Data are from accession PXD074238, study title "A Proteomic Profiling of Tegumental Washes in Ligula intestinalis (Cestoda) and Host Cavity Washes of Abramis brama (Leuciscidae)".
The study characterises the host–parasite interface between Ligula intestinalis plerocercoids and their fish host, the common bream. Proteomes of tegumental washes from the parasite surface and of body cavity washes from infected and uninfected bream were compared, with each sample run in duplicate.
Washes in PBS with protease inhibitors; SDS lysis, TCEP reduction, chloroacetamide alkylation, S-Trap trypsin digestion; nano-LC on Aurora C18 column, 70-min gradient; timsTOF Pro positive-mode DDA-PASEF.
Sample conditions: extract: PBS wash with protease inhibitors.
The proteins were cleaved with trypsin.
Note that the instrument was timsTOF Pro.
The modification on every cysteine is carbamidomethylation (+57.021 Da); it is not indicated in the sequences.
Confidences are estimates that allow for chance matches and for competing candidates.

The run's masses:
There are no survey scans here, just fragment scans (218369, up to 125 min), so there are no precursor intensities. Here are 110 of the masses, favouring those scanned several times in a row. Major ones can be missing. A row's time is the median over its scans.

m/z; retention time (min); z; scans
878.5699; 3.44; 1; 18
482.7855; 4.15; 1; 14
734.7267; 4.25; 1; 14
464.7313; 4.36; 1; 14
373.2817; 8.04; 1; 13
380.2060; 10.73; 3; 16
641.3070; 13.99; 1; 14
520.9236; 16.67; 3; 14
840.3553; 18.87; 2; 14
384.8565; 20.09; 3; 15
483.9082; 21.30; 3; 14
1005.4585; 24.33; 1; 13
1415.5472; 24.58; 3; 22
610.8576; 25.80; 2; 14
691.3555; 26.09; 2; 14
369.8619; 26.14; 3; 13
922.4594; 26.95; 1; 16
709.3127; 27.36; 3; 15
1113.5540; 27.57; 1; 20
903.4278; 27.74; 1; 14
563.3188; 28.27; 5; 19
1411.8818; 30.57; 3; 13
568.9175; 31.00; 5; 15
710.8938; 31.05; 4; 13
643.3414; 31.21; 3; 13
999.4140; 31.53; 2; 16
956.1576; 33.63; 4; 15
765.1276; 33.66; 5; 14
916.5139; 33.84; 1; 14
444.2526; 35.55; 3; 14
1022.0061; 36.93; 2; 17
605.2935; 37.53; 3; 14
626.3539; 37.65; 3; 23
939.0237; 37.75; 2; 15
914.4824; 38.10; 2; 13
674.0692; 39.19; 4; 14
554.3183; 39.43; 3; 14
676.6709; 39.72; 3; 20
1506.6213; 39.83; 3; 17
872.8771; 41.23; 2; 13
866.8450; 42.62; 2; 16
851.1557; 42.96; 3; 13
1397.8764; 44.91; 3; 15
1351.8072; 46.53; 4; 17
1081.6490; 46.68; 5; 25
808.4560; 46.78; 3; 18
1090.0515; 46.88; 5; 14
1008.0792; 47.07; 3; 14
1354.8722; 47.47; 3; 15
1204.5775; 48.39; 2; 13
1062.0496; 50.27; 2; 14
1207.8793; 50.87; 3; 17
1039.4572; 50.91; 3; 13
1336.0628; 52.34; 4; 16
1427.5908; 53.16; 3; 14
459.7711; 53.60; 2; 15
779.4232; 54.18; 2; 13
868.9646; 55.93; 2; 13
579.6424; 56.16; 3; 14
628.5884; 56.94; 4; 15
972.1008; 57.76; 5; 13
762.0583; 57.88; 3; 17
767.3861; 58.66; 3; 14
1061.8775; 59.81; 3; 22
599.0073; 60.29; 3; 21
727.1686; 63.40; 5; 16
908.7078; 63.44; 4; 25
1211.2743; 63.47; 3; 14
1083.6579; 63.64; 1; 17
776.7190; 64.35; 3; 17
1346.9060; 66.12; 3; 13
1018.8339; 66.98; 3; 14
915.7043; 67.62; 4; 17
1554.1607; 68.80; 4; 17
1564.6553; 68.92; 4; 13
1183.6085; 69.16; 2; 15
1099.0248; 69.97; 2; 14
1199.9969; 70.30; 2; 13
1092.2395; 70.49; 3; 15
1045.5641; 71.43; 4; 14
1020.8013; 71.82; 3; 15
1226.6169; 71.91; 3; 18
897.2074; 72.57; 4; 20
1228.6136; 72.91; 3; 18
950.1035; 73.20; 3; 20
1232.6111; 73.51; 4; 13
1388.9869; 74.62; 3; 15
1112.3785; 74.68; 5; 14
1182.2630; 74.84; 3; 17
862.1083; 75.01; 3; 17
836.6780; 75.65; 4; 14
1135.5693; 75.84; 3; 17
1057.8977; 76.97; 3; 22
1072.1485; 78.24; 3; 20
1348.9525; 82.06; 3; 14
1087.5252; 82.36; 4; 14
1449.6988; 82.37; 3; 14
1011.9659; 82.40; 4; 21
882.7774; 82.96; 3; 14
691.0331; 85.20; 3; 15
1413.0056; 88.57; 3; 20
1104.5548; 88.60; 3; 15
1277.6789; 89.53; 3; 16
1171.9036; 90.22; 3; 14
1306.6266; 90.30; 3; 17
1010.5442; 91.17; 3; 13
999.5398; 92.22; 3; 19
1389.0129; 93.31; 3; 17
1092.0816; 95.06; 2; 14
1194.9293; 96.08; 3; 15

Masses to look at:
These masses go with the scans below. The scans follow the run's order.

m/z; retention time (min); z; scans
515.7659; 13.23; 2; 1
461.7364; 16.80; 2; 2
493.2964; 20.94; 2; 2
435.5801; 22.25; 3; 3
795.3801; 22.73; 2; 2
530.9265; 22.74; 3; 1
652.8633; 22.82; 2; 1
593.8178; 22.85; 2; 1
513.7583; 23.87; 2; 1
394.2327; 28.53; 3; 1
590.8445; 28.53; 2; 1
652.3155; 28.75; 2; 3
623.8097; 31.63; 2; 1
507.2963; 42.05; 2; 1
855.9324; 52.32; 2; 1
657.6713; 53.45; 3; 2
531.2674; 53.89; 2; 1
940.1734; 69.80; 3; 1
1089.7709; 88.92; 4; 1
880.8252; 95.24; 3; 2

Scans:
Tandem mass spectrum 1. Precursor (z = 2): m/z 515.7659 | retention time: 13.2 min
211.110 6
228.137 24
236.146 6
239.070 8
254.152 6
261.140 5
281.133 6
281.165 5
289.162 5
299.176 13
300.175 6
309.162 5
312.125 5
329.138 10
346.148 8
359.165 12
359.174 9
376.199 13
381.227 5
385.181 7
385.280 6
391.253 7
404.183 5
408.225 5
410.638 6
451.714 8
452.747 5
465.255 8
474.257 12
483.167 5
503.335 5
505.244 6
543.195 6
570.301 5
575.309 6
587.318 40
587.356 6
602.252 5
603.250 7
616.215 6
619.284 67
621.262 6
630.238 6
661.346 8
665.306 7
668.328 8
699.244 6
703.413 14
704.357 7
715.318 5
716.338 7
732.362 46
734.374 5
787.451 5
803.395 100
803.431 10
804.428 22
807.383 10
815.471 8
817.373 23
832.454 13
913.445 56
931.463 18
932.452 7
Putative peptide: VQAINESNR - 99%
Identified fragments: 289.16 = y(2), 376.20 = y(3), 505.24 = y(4), 619.28 = y(5), 732.36 = y(6), 803.40 = y(7), 931.46 = y(8), 228.14 = b(2), 299.18 = b(3), 359.17 = y(3)-NH3, 602.25 = y(5)-NH3, 913.45 = y(8)-H2O, 211.11 = b(2)-NH3, 281.17 = b(3)-H2O

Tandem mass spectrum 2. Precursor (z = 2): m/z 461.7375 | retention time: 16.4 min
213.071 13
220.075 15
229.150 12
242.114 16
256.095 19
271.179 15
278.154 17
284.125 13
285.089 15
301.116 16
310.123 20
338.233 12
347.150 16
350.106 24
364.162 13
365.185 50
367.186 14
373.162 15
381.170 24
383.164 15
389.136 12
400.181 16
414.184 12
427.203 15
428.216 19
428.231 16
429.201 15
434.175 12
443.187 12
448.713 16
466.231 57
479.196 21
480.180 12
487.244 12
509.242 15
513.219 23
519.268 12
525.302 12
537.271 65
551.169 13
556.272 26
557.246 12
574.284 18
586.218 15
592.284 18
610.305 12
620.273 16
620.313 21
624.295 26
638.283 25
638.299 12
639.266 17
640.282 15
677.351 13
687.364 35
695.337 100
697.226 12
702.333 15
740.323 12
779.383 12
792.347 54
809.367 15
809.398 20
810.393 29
Putative peptide: INASATSMK - 99%
Identified fragments: 278.15 = y(2), 365.19 = y(3), 466.23 = y(4), 537.27 = y(5), 624.30 = y(6), 695.34 = y(7), 809.37 = y(8), 519.27 = y(5)-H2O, 792.35 = y(8)-NH3, 271.18 = a(3)

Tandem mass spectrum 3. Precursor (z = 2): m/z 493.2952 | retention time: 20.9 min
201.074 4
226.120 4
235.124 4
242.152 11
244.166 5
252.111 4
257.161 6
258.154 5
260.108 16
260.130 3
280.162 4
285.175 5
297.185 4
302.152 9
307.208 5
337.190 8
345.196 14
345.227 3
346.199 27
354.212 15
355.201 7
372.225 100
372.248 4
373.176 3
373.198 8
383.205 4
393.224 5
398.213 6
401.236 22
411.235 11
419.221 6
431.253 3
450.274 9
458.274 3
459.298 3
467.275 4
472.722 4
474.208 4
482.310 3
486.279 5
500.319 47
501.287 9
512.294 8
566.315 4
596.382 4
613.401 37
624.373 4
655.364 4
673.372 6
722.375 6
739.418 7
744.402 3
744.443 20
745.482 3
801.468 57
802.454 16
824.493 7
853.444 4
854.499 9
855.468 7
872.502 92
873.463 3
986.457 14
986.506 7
Putative peptide: IAGMLKPQK - 99%
Identified fragments: 372.23 = y(3), 500.32 = y(4), 613.40 = y(5), 307.21 = y(5)^2, 744.44 = y(6), 801.47 = y(7), 401.24 = y(7)^2, 872.50 = y(8), 242.15 = b(3), 373.20 = b(4), 486.28 = b(5), 257.16 = y(2)-H2O, 354.21 = y(3)-H2O, 355.20 = y(3)-NH3, 482.31 = y(4)-H2O, 596.38 = y(5)-NH3, 855.47 = y(8)-NH3, 411.24 = b(8)-H2O^2, 345.20 = a(4), 226.12 = internal PQ, 260.11 = internal AGM, 302.15 = internal GML

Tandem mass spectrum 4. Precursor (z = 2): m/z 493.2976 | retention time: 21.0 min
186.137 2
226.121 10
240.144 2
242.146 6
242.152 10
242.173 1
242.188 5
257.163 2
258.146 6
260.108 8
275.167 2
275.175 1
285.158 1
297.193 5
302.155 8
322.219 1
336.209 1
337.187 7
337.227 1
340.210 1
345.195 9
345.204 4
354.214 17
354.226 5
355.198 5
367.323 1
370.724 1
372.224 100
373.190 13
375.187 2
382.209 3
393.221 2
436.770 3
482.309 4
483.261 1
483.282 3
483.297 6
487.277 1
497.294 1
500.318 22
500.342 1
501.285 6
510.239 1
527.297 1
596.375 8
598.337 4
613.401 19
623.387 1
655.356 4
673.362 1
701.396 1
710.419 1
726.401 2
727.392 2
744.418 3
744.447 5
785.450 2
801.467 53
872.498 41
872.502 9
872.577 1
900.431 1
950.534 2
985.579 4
The same precursor as scan 3 and at about the same time. Shared peaks include that scan's b(3), b(4), y(3), y(4), y(5), y(6), y(7) and y(8).
Putative peptide: IAGMLKPQK - 99%
Identified fragments: 275.18 = y(2), 372.22 = y(3), 500.32 = y(4), 613.40 = y(5), 744.45 = y(6), 801.47 = y(7), 872.50 = y(8), 242.15 = b(3), 373.19 = b(4), 257.16 = y(2)-H2O, 258.15 = y(2)-NH3, 354.21 = y(3)-H2O, 355.20 = y(3)-NH3, 482.31 = y(4)-H2O, 483.30 = y(4)-NH3, 596.38 = y(5)-NH3, 345.20 = a(4), 226.12 = internal PQ, 242.19 = internal LK, 260.11 = internal AGM, 302.16 = internal GML

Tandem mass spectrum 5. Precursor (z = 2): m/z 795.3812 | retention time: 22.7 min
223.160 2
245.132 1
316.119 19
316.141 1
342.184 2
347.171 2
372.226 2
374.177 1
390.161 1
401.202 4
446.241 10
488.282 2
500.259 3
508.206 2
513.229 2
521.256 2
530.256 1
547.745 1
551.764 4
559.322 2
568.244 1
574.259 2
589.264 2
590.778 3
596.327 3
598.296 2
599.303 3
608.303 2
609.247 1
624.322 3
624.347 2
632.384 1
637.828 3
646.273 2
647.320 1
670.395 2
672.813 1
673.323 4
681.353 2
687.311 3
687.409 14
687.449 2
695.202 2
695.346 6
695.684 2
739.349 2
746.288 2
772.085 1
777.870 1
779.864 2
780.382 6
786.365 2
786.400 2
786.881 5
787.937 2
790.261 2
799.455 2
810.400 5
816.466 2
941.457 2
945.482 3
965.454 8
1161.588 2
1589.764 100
Putative peptide: AEDLTDEEKLNNAK - 99%
Identified fragments: 446.24 = y(4), 559.32 = y(5), 687.41 = y(6), 816.47 = y(7), 945.48 = y(8), 1161.59 = y(10), 637.83 = y(11)^2, 695.35 = y(12)^2, 316.12 = b(3), 530.26 = b(5), 670.40 = y(6)-NH3, 786.40 = prec-H2O^2, 786.88 = prec-NH3^2

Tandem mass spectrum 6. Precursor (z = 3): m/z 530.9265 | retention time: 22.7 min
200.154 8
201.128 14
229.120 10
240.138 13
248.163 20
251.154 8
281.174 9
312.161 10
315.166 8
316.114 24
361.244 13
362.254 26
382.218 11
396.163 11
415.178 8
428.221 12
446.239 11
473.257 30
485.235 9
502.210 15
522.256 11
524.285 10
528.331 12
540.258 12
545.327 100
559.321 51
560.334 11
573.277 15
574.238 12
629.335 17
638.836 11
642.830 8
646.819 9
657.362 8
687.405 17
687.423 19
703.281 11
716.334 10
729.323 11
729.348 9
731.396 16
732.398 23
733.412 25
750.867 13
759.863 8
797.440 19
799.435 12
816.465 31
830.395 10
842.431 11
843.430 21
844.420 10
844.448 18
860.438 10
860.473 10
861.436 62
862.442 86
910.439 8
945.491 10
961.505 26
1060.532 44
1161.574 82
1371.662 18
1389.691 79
Putative peptide: AEDLTDEEKLNNAK via the M+1 peak - 99%
Identified fragments: 446.24 = y(4), 559.32 = y(5), 687.42 = y(6), 816.47 = y(7), 945.49 = y(8), 473.26 = y(8)^2, 1060.53 = y(9), 1161.57 = y(10), 1389.69 = y(12), 759.86 = y(13)^2, 316.11 = b(3), 315.17 = y(3)-NH3, 799.44 = y(7)-NH3, 522.26 = y(9)-NH3^2, 1371.66 = y(12)-H2O, 750.87 = y(13)-H2O^2

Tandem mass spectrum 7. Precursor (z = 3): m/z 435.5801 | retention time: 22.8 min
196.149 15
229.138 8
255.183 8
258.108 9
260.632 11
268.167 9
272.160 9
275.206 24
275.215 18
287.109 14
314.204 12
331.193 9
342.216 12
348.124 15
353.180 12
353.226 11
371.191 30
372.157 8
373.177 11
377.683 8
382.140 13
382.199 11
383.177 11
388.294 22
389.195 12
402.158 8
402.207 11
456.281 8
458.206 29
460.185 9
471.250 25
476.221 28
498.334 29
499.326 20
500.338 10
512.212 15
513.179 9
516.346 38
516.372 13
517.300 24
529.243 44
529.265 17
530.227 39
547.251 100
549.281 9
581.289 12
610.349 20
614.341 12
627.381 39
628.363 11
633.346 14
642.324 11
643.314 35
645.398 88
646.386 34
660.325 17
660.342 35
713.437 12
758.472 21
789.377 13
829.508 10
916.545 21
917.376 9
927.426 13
Putative peptide: KMESALEQIKK - 50%; KMESALEQLKK - 50%
Identified fragments for the leading candidate: 275.21 = y(2), 388.29 = y(3), 516.35 = y(4), 645.40 = y(5), 758.47 = y(6), 829.51 = y(7), 916.55 = y(8), 476.22 = b(4), 547.25 = b(5), 660.34 = b(6), 789.38 = b(7), 498.33 = y(4)-H2O, 499.33 = y(4)-NH3, 627.38 = y(5)-H2O, 628.36 = y(5)-NH3, 372.16 = b(3)-NH3, 458.21 = b(4)-H2O, 529.24 = b(5)-H2O, 530.23 = b(5)-NH3, 642.32 = b(6)-H2O, 643.31 = b(6)-NH3, 258.11 = internal EQ, 272.16 = internal SAL, 353.18 = internal LEQ-H2O, 371.19 = internal LEQ

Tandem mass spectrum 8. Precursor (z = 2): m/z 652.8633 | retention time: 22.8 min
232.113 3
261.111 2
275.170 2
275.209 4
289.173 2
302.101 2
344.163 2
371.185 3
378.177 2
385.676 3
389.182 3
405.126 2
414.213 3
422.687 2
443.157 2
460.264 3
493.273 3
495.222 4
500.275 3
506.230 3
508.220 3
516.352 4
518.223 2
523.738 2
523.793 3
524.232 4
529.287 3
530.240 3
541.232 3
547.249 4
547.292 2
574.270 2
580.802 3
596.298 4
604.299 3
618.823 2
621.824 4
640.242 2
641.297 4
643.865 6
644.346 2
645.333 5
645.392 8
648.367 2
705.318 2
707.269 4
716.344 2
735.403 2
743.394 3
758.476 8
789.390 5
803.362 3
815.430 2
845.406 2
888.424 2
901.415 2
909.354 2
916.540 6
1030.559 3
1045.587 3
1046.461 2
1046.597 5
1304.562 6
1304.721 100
Putative peptide: KMESALEQIKK - 50%; KMESALEQLKK - 50%
Identified fragments for the leading candidate: 275.21 = y(2), 516.35 = y(4), 645.39 = y(5), 758.48 = y(6), 916.54 = y(8), 1045.59 = y(9), 389.18 = b(3), 547.25 = b(5), 789.39 = b(7), 643.87 = prec-H2O^2, 644.35 = prec-NH3^2, 1304.72 = prec

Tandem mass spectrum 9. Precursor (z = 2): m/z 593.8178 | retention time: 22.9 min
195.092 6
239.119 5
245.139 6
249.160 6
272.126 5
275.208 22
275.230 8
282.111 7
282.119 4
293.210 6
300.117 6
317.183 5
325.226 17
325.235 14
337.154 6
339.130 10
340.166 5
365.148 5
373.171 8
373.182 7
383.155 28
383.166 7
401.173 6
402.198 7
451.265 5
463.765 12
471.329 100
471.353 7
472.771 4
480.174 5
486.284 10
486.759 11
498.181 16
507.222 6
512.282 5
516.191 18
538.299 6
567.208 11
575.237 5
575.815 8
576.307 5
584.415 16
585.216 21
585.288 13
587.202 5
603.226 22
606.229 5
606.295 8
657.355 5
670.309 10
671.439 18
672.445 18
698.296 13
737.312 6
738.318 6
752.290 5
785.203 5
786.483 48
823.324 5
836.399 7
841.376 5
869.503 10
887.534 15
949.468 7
Putative peptide: (pyro)-QSTTDSIPVKK - 99%
Identified fragments: 275.21 = y(2), 471.33 = y(4), 584.42 = y(5), 671.44 = y(6), 786.48 = y(7), 887.53 = y(8), 538.30 = y(10)^2, 300.12 = b(3), 401.17 = b(4), 516.19 = b(5), 603.23 = b(6), 869.50 = y(8)-H2O, 282.11 = b(3)-H2O, 383.16 = b(4)-H2O, 498.18 = b(5)-H2O, 585.22 = b(6)-H2O, 698.30 = b(7)-H2O, 272.13 = a(3), 373.17 = a(4), 325.23 = internal PVK

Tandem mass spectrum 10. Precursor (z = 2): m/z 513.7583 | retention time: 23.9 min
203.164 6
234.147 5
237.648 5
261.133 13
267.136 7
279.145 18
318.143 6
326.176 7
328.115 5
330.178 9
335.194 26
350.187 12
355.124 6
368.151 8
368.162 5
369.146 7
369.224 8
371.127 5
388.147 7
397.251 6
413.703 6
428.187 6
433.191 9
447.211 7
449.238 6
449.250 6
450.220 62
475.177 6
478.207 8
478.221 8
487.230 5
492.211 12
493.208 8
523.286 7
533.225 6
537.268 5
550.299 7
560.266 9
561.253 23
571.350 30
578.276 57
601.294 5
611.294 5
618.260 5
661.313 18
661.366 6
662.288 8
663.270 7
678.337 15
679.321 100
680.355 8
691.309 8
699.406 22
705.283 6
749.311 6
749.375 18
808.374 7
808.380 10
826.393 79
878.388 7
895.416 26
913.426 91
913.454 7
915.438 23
Putative peptide: ISFTQDTSK - 99%
Identified fragments: 234.15 = y(2), 335.19 = y(3), 450.22 = y(4), 578.28 = y(5), 679.32 = y(6), 826.39 = y(7), 413.70 = y(7)^2, 913.43 = y(8), 449.24 = b(4), 433.19 = y(4)-NH3, 561.25 = y(5)-NH3, 661.31 = y(6)-H2O, 662.29 = y(6)-NH3, 808.38 = y(7)-H2O, 895.42 = y(8)-H2O, 330.18 = b(3)-H2O, 560.27 = b(5)-NH3, 492.21 = internal FTQD

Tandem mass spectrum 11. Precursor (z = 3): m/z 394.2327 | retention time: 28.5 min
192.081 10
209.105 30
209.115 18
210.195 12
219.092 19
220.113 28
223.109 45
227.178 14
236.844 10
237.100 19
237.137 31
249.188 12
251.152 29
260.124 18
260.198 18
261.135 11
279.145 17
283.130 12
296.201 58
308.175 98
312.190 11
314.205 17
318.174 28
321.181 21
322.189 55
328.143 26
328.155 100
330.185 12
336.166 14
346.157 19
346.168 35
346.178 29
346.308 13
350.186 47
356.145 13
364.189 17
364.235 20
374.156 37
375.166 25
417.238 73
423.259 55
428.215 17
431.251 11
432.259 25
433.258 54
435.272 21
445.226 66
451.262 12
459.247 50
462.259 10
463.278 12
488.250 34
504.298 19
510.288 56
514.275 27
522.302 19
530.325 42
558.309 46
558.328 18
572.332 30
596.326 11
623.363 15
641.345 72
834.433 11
Putative peptide: VHAHIISYLK - 99%
Identified fragments: 260.20 = y(2), 423.26 = y(3), 510.29 = y(4), 623.36 = y(5), 312.19 = y(5)^2, 237.14 = b(2), 308.18 = b(3), 445.23 = b(4), 558.31 = b(5), 314.21 = internal IIS, 364.24 = internal HII, 435.27 = internal AHII, 451.26 = internal HIIS, 459.25 = internal HAHI

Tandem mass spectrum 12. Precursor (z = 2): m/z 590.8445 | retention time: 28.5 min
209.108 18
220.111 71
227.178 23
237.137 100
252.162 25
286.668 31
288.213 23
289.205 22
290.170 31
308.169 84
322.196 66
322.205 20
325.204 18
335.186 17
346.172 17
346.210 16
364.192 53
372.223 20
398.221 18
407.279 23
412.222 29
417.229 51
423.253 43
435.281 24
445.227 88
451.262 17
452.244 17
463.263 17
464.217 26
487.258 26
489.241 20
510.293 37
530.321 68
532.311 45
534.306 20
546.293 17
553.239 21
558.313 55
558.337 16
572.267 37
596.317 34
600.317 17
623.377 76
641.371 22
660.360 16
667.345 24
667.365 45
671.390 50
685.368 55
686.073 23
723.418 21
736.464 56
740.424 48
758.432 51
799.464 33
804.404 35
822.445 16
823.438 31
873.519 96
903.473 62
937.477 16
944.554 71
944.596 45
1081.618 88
The same neutral mass as scan 11, in a different charge state and at about the same time. The peaks in common include scan 11's b(2), b(3), b(4), b(5), y(3), y(4) and y(5).
Putative peptide: VHAHIISYLK - 99%
Identified fragments: 423.25 = y(3), 510.29 = y(4), 623.38 = y(5), 736.46 = y(6), 873.52 = y(7), 944.55 = y(8), 1081.62 = y(9), 237.14 = b(2), 308.17 = b(3), 445.23 = b(4), 558.31 = b(5), 671.39 = b(6), 758.43 = b(7), 532.31 = y(9)-H2O^2, 740.42 = b(7)-H2O, 903.47 = b(8)-H2O, 452.24 = b(8)-H2O^2, 530.32 = a(5)

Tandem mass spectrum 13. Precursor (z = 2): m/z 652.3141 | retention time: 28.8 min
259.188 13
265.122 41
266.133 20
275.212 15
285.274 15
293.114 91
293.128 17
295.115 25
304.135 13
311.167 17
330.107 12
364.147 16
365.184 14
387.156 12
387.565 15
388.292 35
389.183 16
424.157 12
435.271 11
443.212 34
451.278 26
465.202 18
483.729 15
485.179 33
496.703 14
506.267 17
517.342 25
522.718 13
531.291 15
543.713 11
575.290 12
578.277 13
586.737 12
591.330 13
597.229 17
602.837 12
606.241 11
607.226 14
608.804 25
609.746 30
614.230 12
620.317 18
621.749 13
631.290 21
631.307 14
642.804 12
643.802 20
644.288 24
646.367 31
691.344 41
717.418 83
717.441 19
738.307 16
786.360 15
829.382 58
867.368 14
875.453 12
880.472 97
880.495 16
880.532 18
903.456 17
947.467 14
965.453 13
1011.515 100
Putative peptide: YEMYAEELKK - 99%
Identified fragments: 275.21 = y(2), 388.29 = y(3), 517.34 = y(4), 646.37 = y(5), 717.42 = y(6), 880.47 = y(7), 1011.52 = y(8), 506.27 = y(8)^2, 293.11 = b(2), 424.16 = b(3), 265.12 = a(2), 643.80 = prec-NH3^2, 443.21 = internal AEEL

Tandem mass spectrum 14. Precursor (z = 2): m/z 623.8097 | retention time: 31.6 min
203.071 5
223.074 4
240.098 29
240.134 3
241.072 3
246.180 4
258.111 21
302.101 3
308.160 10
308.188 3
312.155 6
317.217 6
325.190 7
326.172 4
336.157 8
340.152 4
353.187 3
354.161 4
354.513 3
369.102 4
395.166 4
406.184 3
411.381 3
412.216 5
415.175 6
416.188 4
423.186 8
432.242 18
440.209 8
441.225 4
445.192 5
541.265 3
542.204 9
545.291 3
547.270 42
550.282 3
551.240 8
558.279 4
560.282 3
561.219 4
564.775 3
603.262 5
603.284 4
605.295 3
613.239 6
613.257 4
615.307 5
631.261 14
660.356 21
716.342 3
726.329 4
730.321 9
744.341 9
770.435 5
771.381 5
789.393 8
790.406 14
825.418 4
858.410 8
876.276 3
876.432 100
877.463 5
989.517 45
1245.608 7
Putative peptide: EQISEIDDAVK - 99%
Identified fragments: 246.18 = y(2), 317.22 = y(3), 432.24 = y(4), 547.27 = y(5), 660.36 = y(6), 789.39 = y(7), 876.43 = y(8), 989.52 = y(9), 258.11 = b(2), 771.38 = y(7)-H2O, 858.41 = y(8)-H2O, 550.28 = y(10)-H2O^2, 240.10 = b(2)-H2O, 353.19 = b(3)-H2O, 354.16 = b(3)-NH3, 440.21 = b(4)-H2O, 615.31 = prec-NH3^2, 445.19 = internal SEID

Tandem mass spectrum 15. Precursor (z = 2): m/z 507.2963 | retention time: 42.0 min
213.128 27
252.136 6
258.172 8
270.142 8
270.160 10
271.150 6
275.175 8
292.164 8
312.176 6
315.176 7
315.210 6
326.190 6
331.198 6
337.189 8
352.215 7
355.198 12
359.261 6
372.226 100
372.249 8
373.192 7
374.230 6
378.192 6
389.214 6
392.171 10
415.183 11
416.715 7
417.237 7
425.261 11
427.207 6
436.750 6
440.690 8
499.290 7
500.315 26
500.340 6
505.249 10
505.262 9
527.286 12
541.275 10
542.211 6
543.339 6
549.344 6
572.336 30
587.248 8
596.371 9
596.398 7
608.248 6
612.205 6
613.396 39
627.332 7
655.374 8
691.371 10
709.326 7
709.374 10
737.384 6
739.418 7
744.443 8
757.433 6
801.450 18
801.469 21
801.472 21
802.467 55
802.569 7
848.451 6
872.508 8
Compared with scan 4, this peptide measures about 28.00 Da heavier. Shared peaks include that scan's y(2), y(3), y(4), y(5), y(6), y(7) and y(8). Moved by the same mass: that scan's b(3) to 270.14.
Putative peptide: (fo)-IAGMLKPQK - 90%
Identified fragments: 275.18 = y(2), 372.23 = y(3), 500.32 = y(4), 613.40 = y(5), 744.44 = y(6), 801.47 = y(7), 872.51 = y(8), 436.75 = y(8)^2, 270.14 = b(3), 739.42 = b(7), 355.20 = y(3)-NH3, 596.37 = y(5)-NH3, 252.14 = b(3)-H2O, 373.19 = internal AGML

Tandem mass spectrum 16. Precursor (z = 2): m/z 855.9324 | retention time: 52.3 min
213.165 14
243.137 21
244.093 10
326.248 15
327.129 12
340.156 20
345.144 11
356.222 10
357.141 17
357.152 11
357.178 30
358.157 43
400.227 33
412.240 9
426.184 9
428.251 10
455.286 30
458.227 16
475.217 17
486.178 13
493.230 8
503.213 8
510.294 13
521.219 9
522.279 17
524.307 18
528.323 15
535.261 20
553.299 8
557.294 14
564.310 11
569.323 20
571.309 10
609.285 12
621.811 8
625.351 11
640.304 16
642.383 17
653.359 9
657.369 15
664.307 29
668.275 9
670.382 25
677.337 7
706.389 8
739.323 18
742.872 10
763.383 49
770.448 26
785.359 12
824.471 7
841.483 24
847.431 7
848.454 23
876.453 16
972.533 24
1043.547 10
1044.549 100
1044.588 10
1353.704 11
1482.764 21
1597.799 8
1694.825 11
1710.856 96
Putative peptide: ELDYFAMALEKPQR - 99%
Identified fragments: 400.23 = y(3), 528.32 = y(4), 657.37 = y(5), 770.45 = y(6), 841.48 = y(7), 972.53 = y(8), 1043.55 = y(9), 522.28 = y(9)^2, 1353.70 = y(11), 677.34 = y(11)^2, 243.14 = b(2), 358.16 = b(3), 521.22 = b(4), 668.28 = b(5), 739.32 = b(6), 824.47 = y(7)-NH3, 412.24 = y(7)-H2O^2, 340.16 = b(3)-H2O, 503.21 = b(4)-H2O, 847.43 = prec-NH3^2

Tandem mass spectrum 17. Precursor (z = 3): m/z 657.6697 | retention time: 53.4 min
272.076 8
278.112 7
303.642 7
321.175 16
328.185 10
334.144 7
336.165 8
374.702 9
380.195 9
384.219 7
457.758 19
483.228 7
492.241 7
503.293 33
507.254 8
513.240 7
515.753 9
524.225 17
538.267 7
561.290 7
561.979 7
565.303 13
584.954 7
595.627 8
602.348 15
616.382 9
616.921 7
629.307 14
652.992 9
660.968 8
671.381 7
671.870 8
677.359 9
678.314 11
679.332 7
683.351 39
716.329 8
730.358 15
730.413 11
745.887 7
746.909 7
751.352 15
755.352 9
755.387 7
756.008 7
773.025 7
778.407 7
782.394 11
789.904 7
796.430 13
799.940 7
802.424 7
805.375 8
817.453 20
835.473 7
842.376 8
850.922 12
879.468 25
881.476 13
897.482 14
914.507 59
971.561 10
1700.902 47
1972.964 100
Putative peptide: EHLGFVLTCPSNLGTGLR - 99%
Identified fragments: 503.29 = y(5), 616.38 = y(6), 730.41 = y(7), 817.45 = y(8), 914.51 = y(9), 457.76 = y(9)^2, 380.20 = b(3), 683.35 = b(6), 796.43 = b(7), 897.48 = b(8), 678.31 = b(12)^2, 879.47 = b(8)-H2O, 805.38 = b(15)-NH3^2

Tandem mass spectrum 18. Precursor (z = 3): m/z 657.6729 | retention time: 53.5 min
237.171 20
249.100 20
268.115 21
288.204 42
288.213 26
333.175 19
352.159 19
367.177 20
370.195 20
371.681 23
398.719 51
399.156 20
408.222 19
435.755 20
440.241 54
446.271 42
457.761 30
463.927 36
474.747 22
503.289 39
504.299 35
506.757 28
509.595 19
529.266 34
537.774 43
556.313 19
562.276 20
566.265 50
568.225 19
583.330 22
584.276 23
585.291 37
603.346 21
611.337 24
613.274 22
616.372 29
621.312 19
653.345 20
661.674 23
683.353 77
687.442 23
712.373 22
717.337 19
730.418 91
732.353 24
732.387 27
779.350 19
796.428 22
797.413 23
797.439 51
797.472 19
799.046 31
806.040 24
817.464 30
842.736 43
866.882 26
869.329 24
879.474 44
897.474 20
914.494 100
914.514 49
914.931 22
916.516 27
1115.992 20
The same precursor as scan 17 and at about the same time. The peaks in common include that scan's b(7), b(8), y(5), y(6), y(7), y(8), y(9) and y(9)^2.
Putative peptide: EHLGFVLTCPSNLGTGLR - 99%
Identified fragments: 288.20 = y(2), 446.27 = y(4), 503.29 = y(5), 616.37 = y(6), 730.42 = y(7), 817.46 = y(8), 914.51 = y(9), 457.76 = y(9)^2, 537.77 = y(10)^2, 584.28 = b(5), 683.35 = b(6), 796.43 = b(7), 398.72 = b(7)^2, 897.47 = b(8), 529.27 = b(9)^2, 621.31 = b(11)^2, 249.10 = b(2)-H2O, 566.27 = b(5)-H2O, 333.18 = b(6)-H2O^2, 879.47 = b(8)-H2O, 440.24 = b(8)-H2O^2

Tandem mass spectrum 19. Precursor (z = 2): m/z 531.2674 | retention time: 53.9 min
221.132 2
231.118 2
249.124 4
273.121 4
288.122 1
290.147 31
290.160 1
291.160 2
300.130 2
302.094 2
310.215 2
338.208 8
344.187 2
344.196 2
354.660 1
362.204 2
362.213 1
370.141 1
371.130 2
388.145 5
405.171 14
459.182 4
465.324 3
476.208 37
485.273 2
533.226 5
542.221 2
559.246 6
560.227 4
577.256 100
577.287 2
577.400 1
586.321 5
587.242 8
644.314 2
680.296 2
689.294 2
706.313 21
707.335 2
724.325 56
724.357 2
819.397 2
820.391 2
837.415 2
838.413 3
Putative peptide: (pyro)-QLLFTADDR - 99%
Identified fragments: 290.15 = y(2), 405.17 = y(3), 476.21 = y(4), 577.26 = y(5), 724.33 = y(6), 837.42 = y(7), 338.21 = b(3), 485.27 = b(4), 586.32 = b(5), 273.12 = y(2)-NH3, 388.15 = y(3)-NH3, 459.18 = y(4)-NH3, 559.25 = y(5)-H2O, 560.23 = y(5)-NH3, 706.31 = y(6)-H2O, 819.40 = y(7)-H2O, 820.39 = y(7)-NH3, 310.22 = a(3), 249.12 = internal FT, 344.20 = internal LFT-H2O, 362.20 = internal LFT

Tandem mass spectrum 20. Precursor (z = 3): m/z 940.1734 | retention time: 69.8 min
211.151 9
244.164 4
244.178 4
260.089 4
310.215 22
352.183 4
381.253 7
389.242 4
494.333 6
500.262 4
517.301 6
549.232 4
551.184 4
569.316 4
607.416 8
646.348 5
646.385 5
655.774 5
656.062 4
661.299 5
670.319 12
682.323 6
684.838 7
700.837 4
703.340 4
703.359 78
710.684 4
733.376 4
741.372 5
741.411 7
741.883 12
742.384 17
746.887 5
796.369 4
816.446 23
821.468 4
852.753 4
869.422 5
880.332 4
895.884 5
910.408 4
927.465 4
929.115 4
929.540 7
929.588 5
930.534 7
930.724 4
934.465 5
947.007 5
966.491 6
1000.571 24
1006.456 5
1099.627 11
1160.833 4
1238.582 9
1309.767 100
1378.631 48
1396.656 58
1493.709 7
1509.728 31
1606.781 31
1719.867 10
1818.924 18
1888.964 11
Putative peptide: LLSQLQHCED(me)TGIPLVAILGEQELK - 30%; LLSQLQHCE(me)DTGIPLVAILGEQELK - 25%; other - 45%
Identified fragments for the leading candidate: 389.24 = y(3), 517.30 = y(4), 646.35 = y(5), 703.36 = y(6), 352.18 = y(6)^2, 816.45 = y(7), 929.54 = y(8), 1000.57 = y(9), 1099.63 = y(10), 1309.77 = y(12), 1238.58 = b(10), 670.32 = b(11)^2, 1396.66 = b(12), 1509.73 = b(13), 1606.78 = b(14), 1719.87 = b(15), 1818.92 = b(16), 500.26 = y(4)-NH3, 646.39 = y(12)-H2O^2, 1378.63 = b(12)-H2O, 310.22 = internal PLV, 494.33 = internal PLVAI, 607.42 = internal PLVAIL

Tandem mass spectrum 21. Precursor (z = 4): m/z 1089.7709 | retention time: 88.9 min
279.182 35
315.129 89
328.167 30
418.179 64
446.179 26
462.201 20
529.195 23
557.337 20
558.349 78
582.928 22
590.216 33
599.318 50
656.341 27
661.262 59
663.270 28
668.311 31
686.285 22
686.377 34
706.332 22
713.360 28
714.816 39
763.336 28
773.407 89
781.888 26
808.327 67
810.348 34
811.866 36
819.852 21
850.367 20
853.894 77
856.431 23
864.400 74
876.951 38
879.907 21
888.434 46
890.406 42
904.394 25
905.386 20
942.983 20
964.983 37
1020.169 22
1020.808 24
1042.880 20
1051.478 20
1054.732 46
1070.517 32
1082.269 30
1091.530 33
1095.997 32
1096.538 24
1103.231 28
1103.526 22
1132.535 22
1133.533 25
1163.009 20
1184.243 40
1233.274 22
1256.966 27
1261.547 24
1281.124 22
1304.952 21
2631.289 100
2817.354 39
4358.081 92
Putative peptide: AQDMGSAFIQTQQLNAAMADTFLEHMCLLDIDSEPTIAR via the M+3 peak - 45%; AQDMGSAFIQTQQLN(deam)AAMADTFLEHMCLLDIDSEPTIAR via the M+2 peak - 5%; other - 50%
Identified fragments for the leading candidate: 557.34 = y(5), 686.38 = y(6), 773.41 = y(7), 888.43 = y(8), 315.13 = b(3), 590.22 = b(6), 661.26 = b(7), 808.33 = b(8), 904.39 = b(9)-NH3, 1261.55 = b(12)-NH3

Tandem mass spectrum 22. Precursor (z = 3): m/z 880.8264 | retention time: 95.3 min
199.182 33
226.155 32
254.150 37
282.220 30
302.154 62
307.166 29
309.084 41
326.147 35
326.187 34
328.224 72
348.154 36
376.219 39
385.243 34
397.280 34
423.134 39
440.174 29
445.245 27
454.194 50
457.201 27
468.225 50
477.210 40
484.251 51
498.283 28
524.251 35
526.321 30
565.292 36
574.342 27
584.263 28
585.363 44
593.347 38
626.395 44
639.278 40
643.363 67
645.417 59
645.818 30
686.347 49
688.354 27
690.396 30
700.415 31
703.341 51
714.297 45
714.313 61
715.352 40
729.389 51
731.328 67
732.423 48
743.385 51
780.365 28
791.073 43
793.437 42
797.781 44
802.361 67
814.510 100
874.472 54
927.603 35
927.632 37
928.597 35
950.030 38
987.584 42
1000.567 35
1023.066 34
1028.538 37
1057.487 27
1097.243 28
Putative peptide: ILTPGQGNNAYIFPGVALAVILSGVR - 60%; other - 40%
Identified fragments: 814.51 = y(8), 927.60 = y(9), 626.40 = y(13)^2, 328.22 = b(3), 199.18 = a(2)

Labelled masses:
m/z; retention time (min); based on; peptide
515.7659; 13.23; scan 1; VQAINESNR
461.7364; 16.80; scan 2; INASATSMK
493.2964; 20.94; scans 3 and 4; IAGMLKPQK
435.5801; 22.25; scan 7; KMESALEQIKK (I or L uncertain)
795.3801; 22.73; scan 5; AEDLTDEEKLNNAK
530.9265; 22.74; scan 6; AEDLTDEEKLNNAK via the M+1 peak
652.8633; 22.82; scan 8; KMESALEQIKK (I or L uncertain)
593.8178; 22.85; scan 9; (pyro)-QSTTDSIPVKK
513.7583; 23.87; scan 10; ISFTQDTSK
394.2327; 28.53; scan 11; VHAHIISYLK
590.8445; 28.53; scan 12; VHAHIISYLK
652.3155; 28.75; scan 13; YEMYAEELKK
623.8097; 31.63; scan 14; EQISEIDDAVK
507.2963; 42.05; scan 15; (fo)-IAGMLKPQK
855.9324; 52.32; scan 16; ELDYFAMALEKPQR
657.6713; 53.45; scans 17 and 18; EHLGFVLTCPSNLGTGLR
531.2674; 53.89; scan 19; (pyro)-QLLFTADDR
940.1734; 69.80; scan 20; LLSQLQHCED(me)TGIPLVAILGEQELK (only a guess)
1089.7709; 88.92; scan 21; AQDMGSAFIQTQQLNAAMADTFLEHMCLLDIDSEPTIAR via the M+3 peak (only a guess)
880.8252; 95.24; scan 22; ILTPGQGNNAYIFPGVALAVILSGVR (uncertain)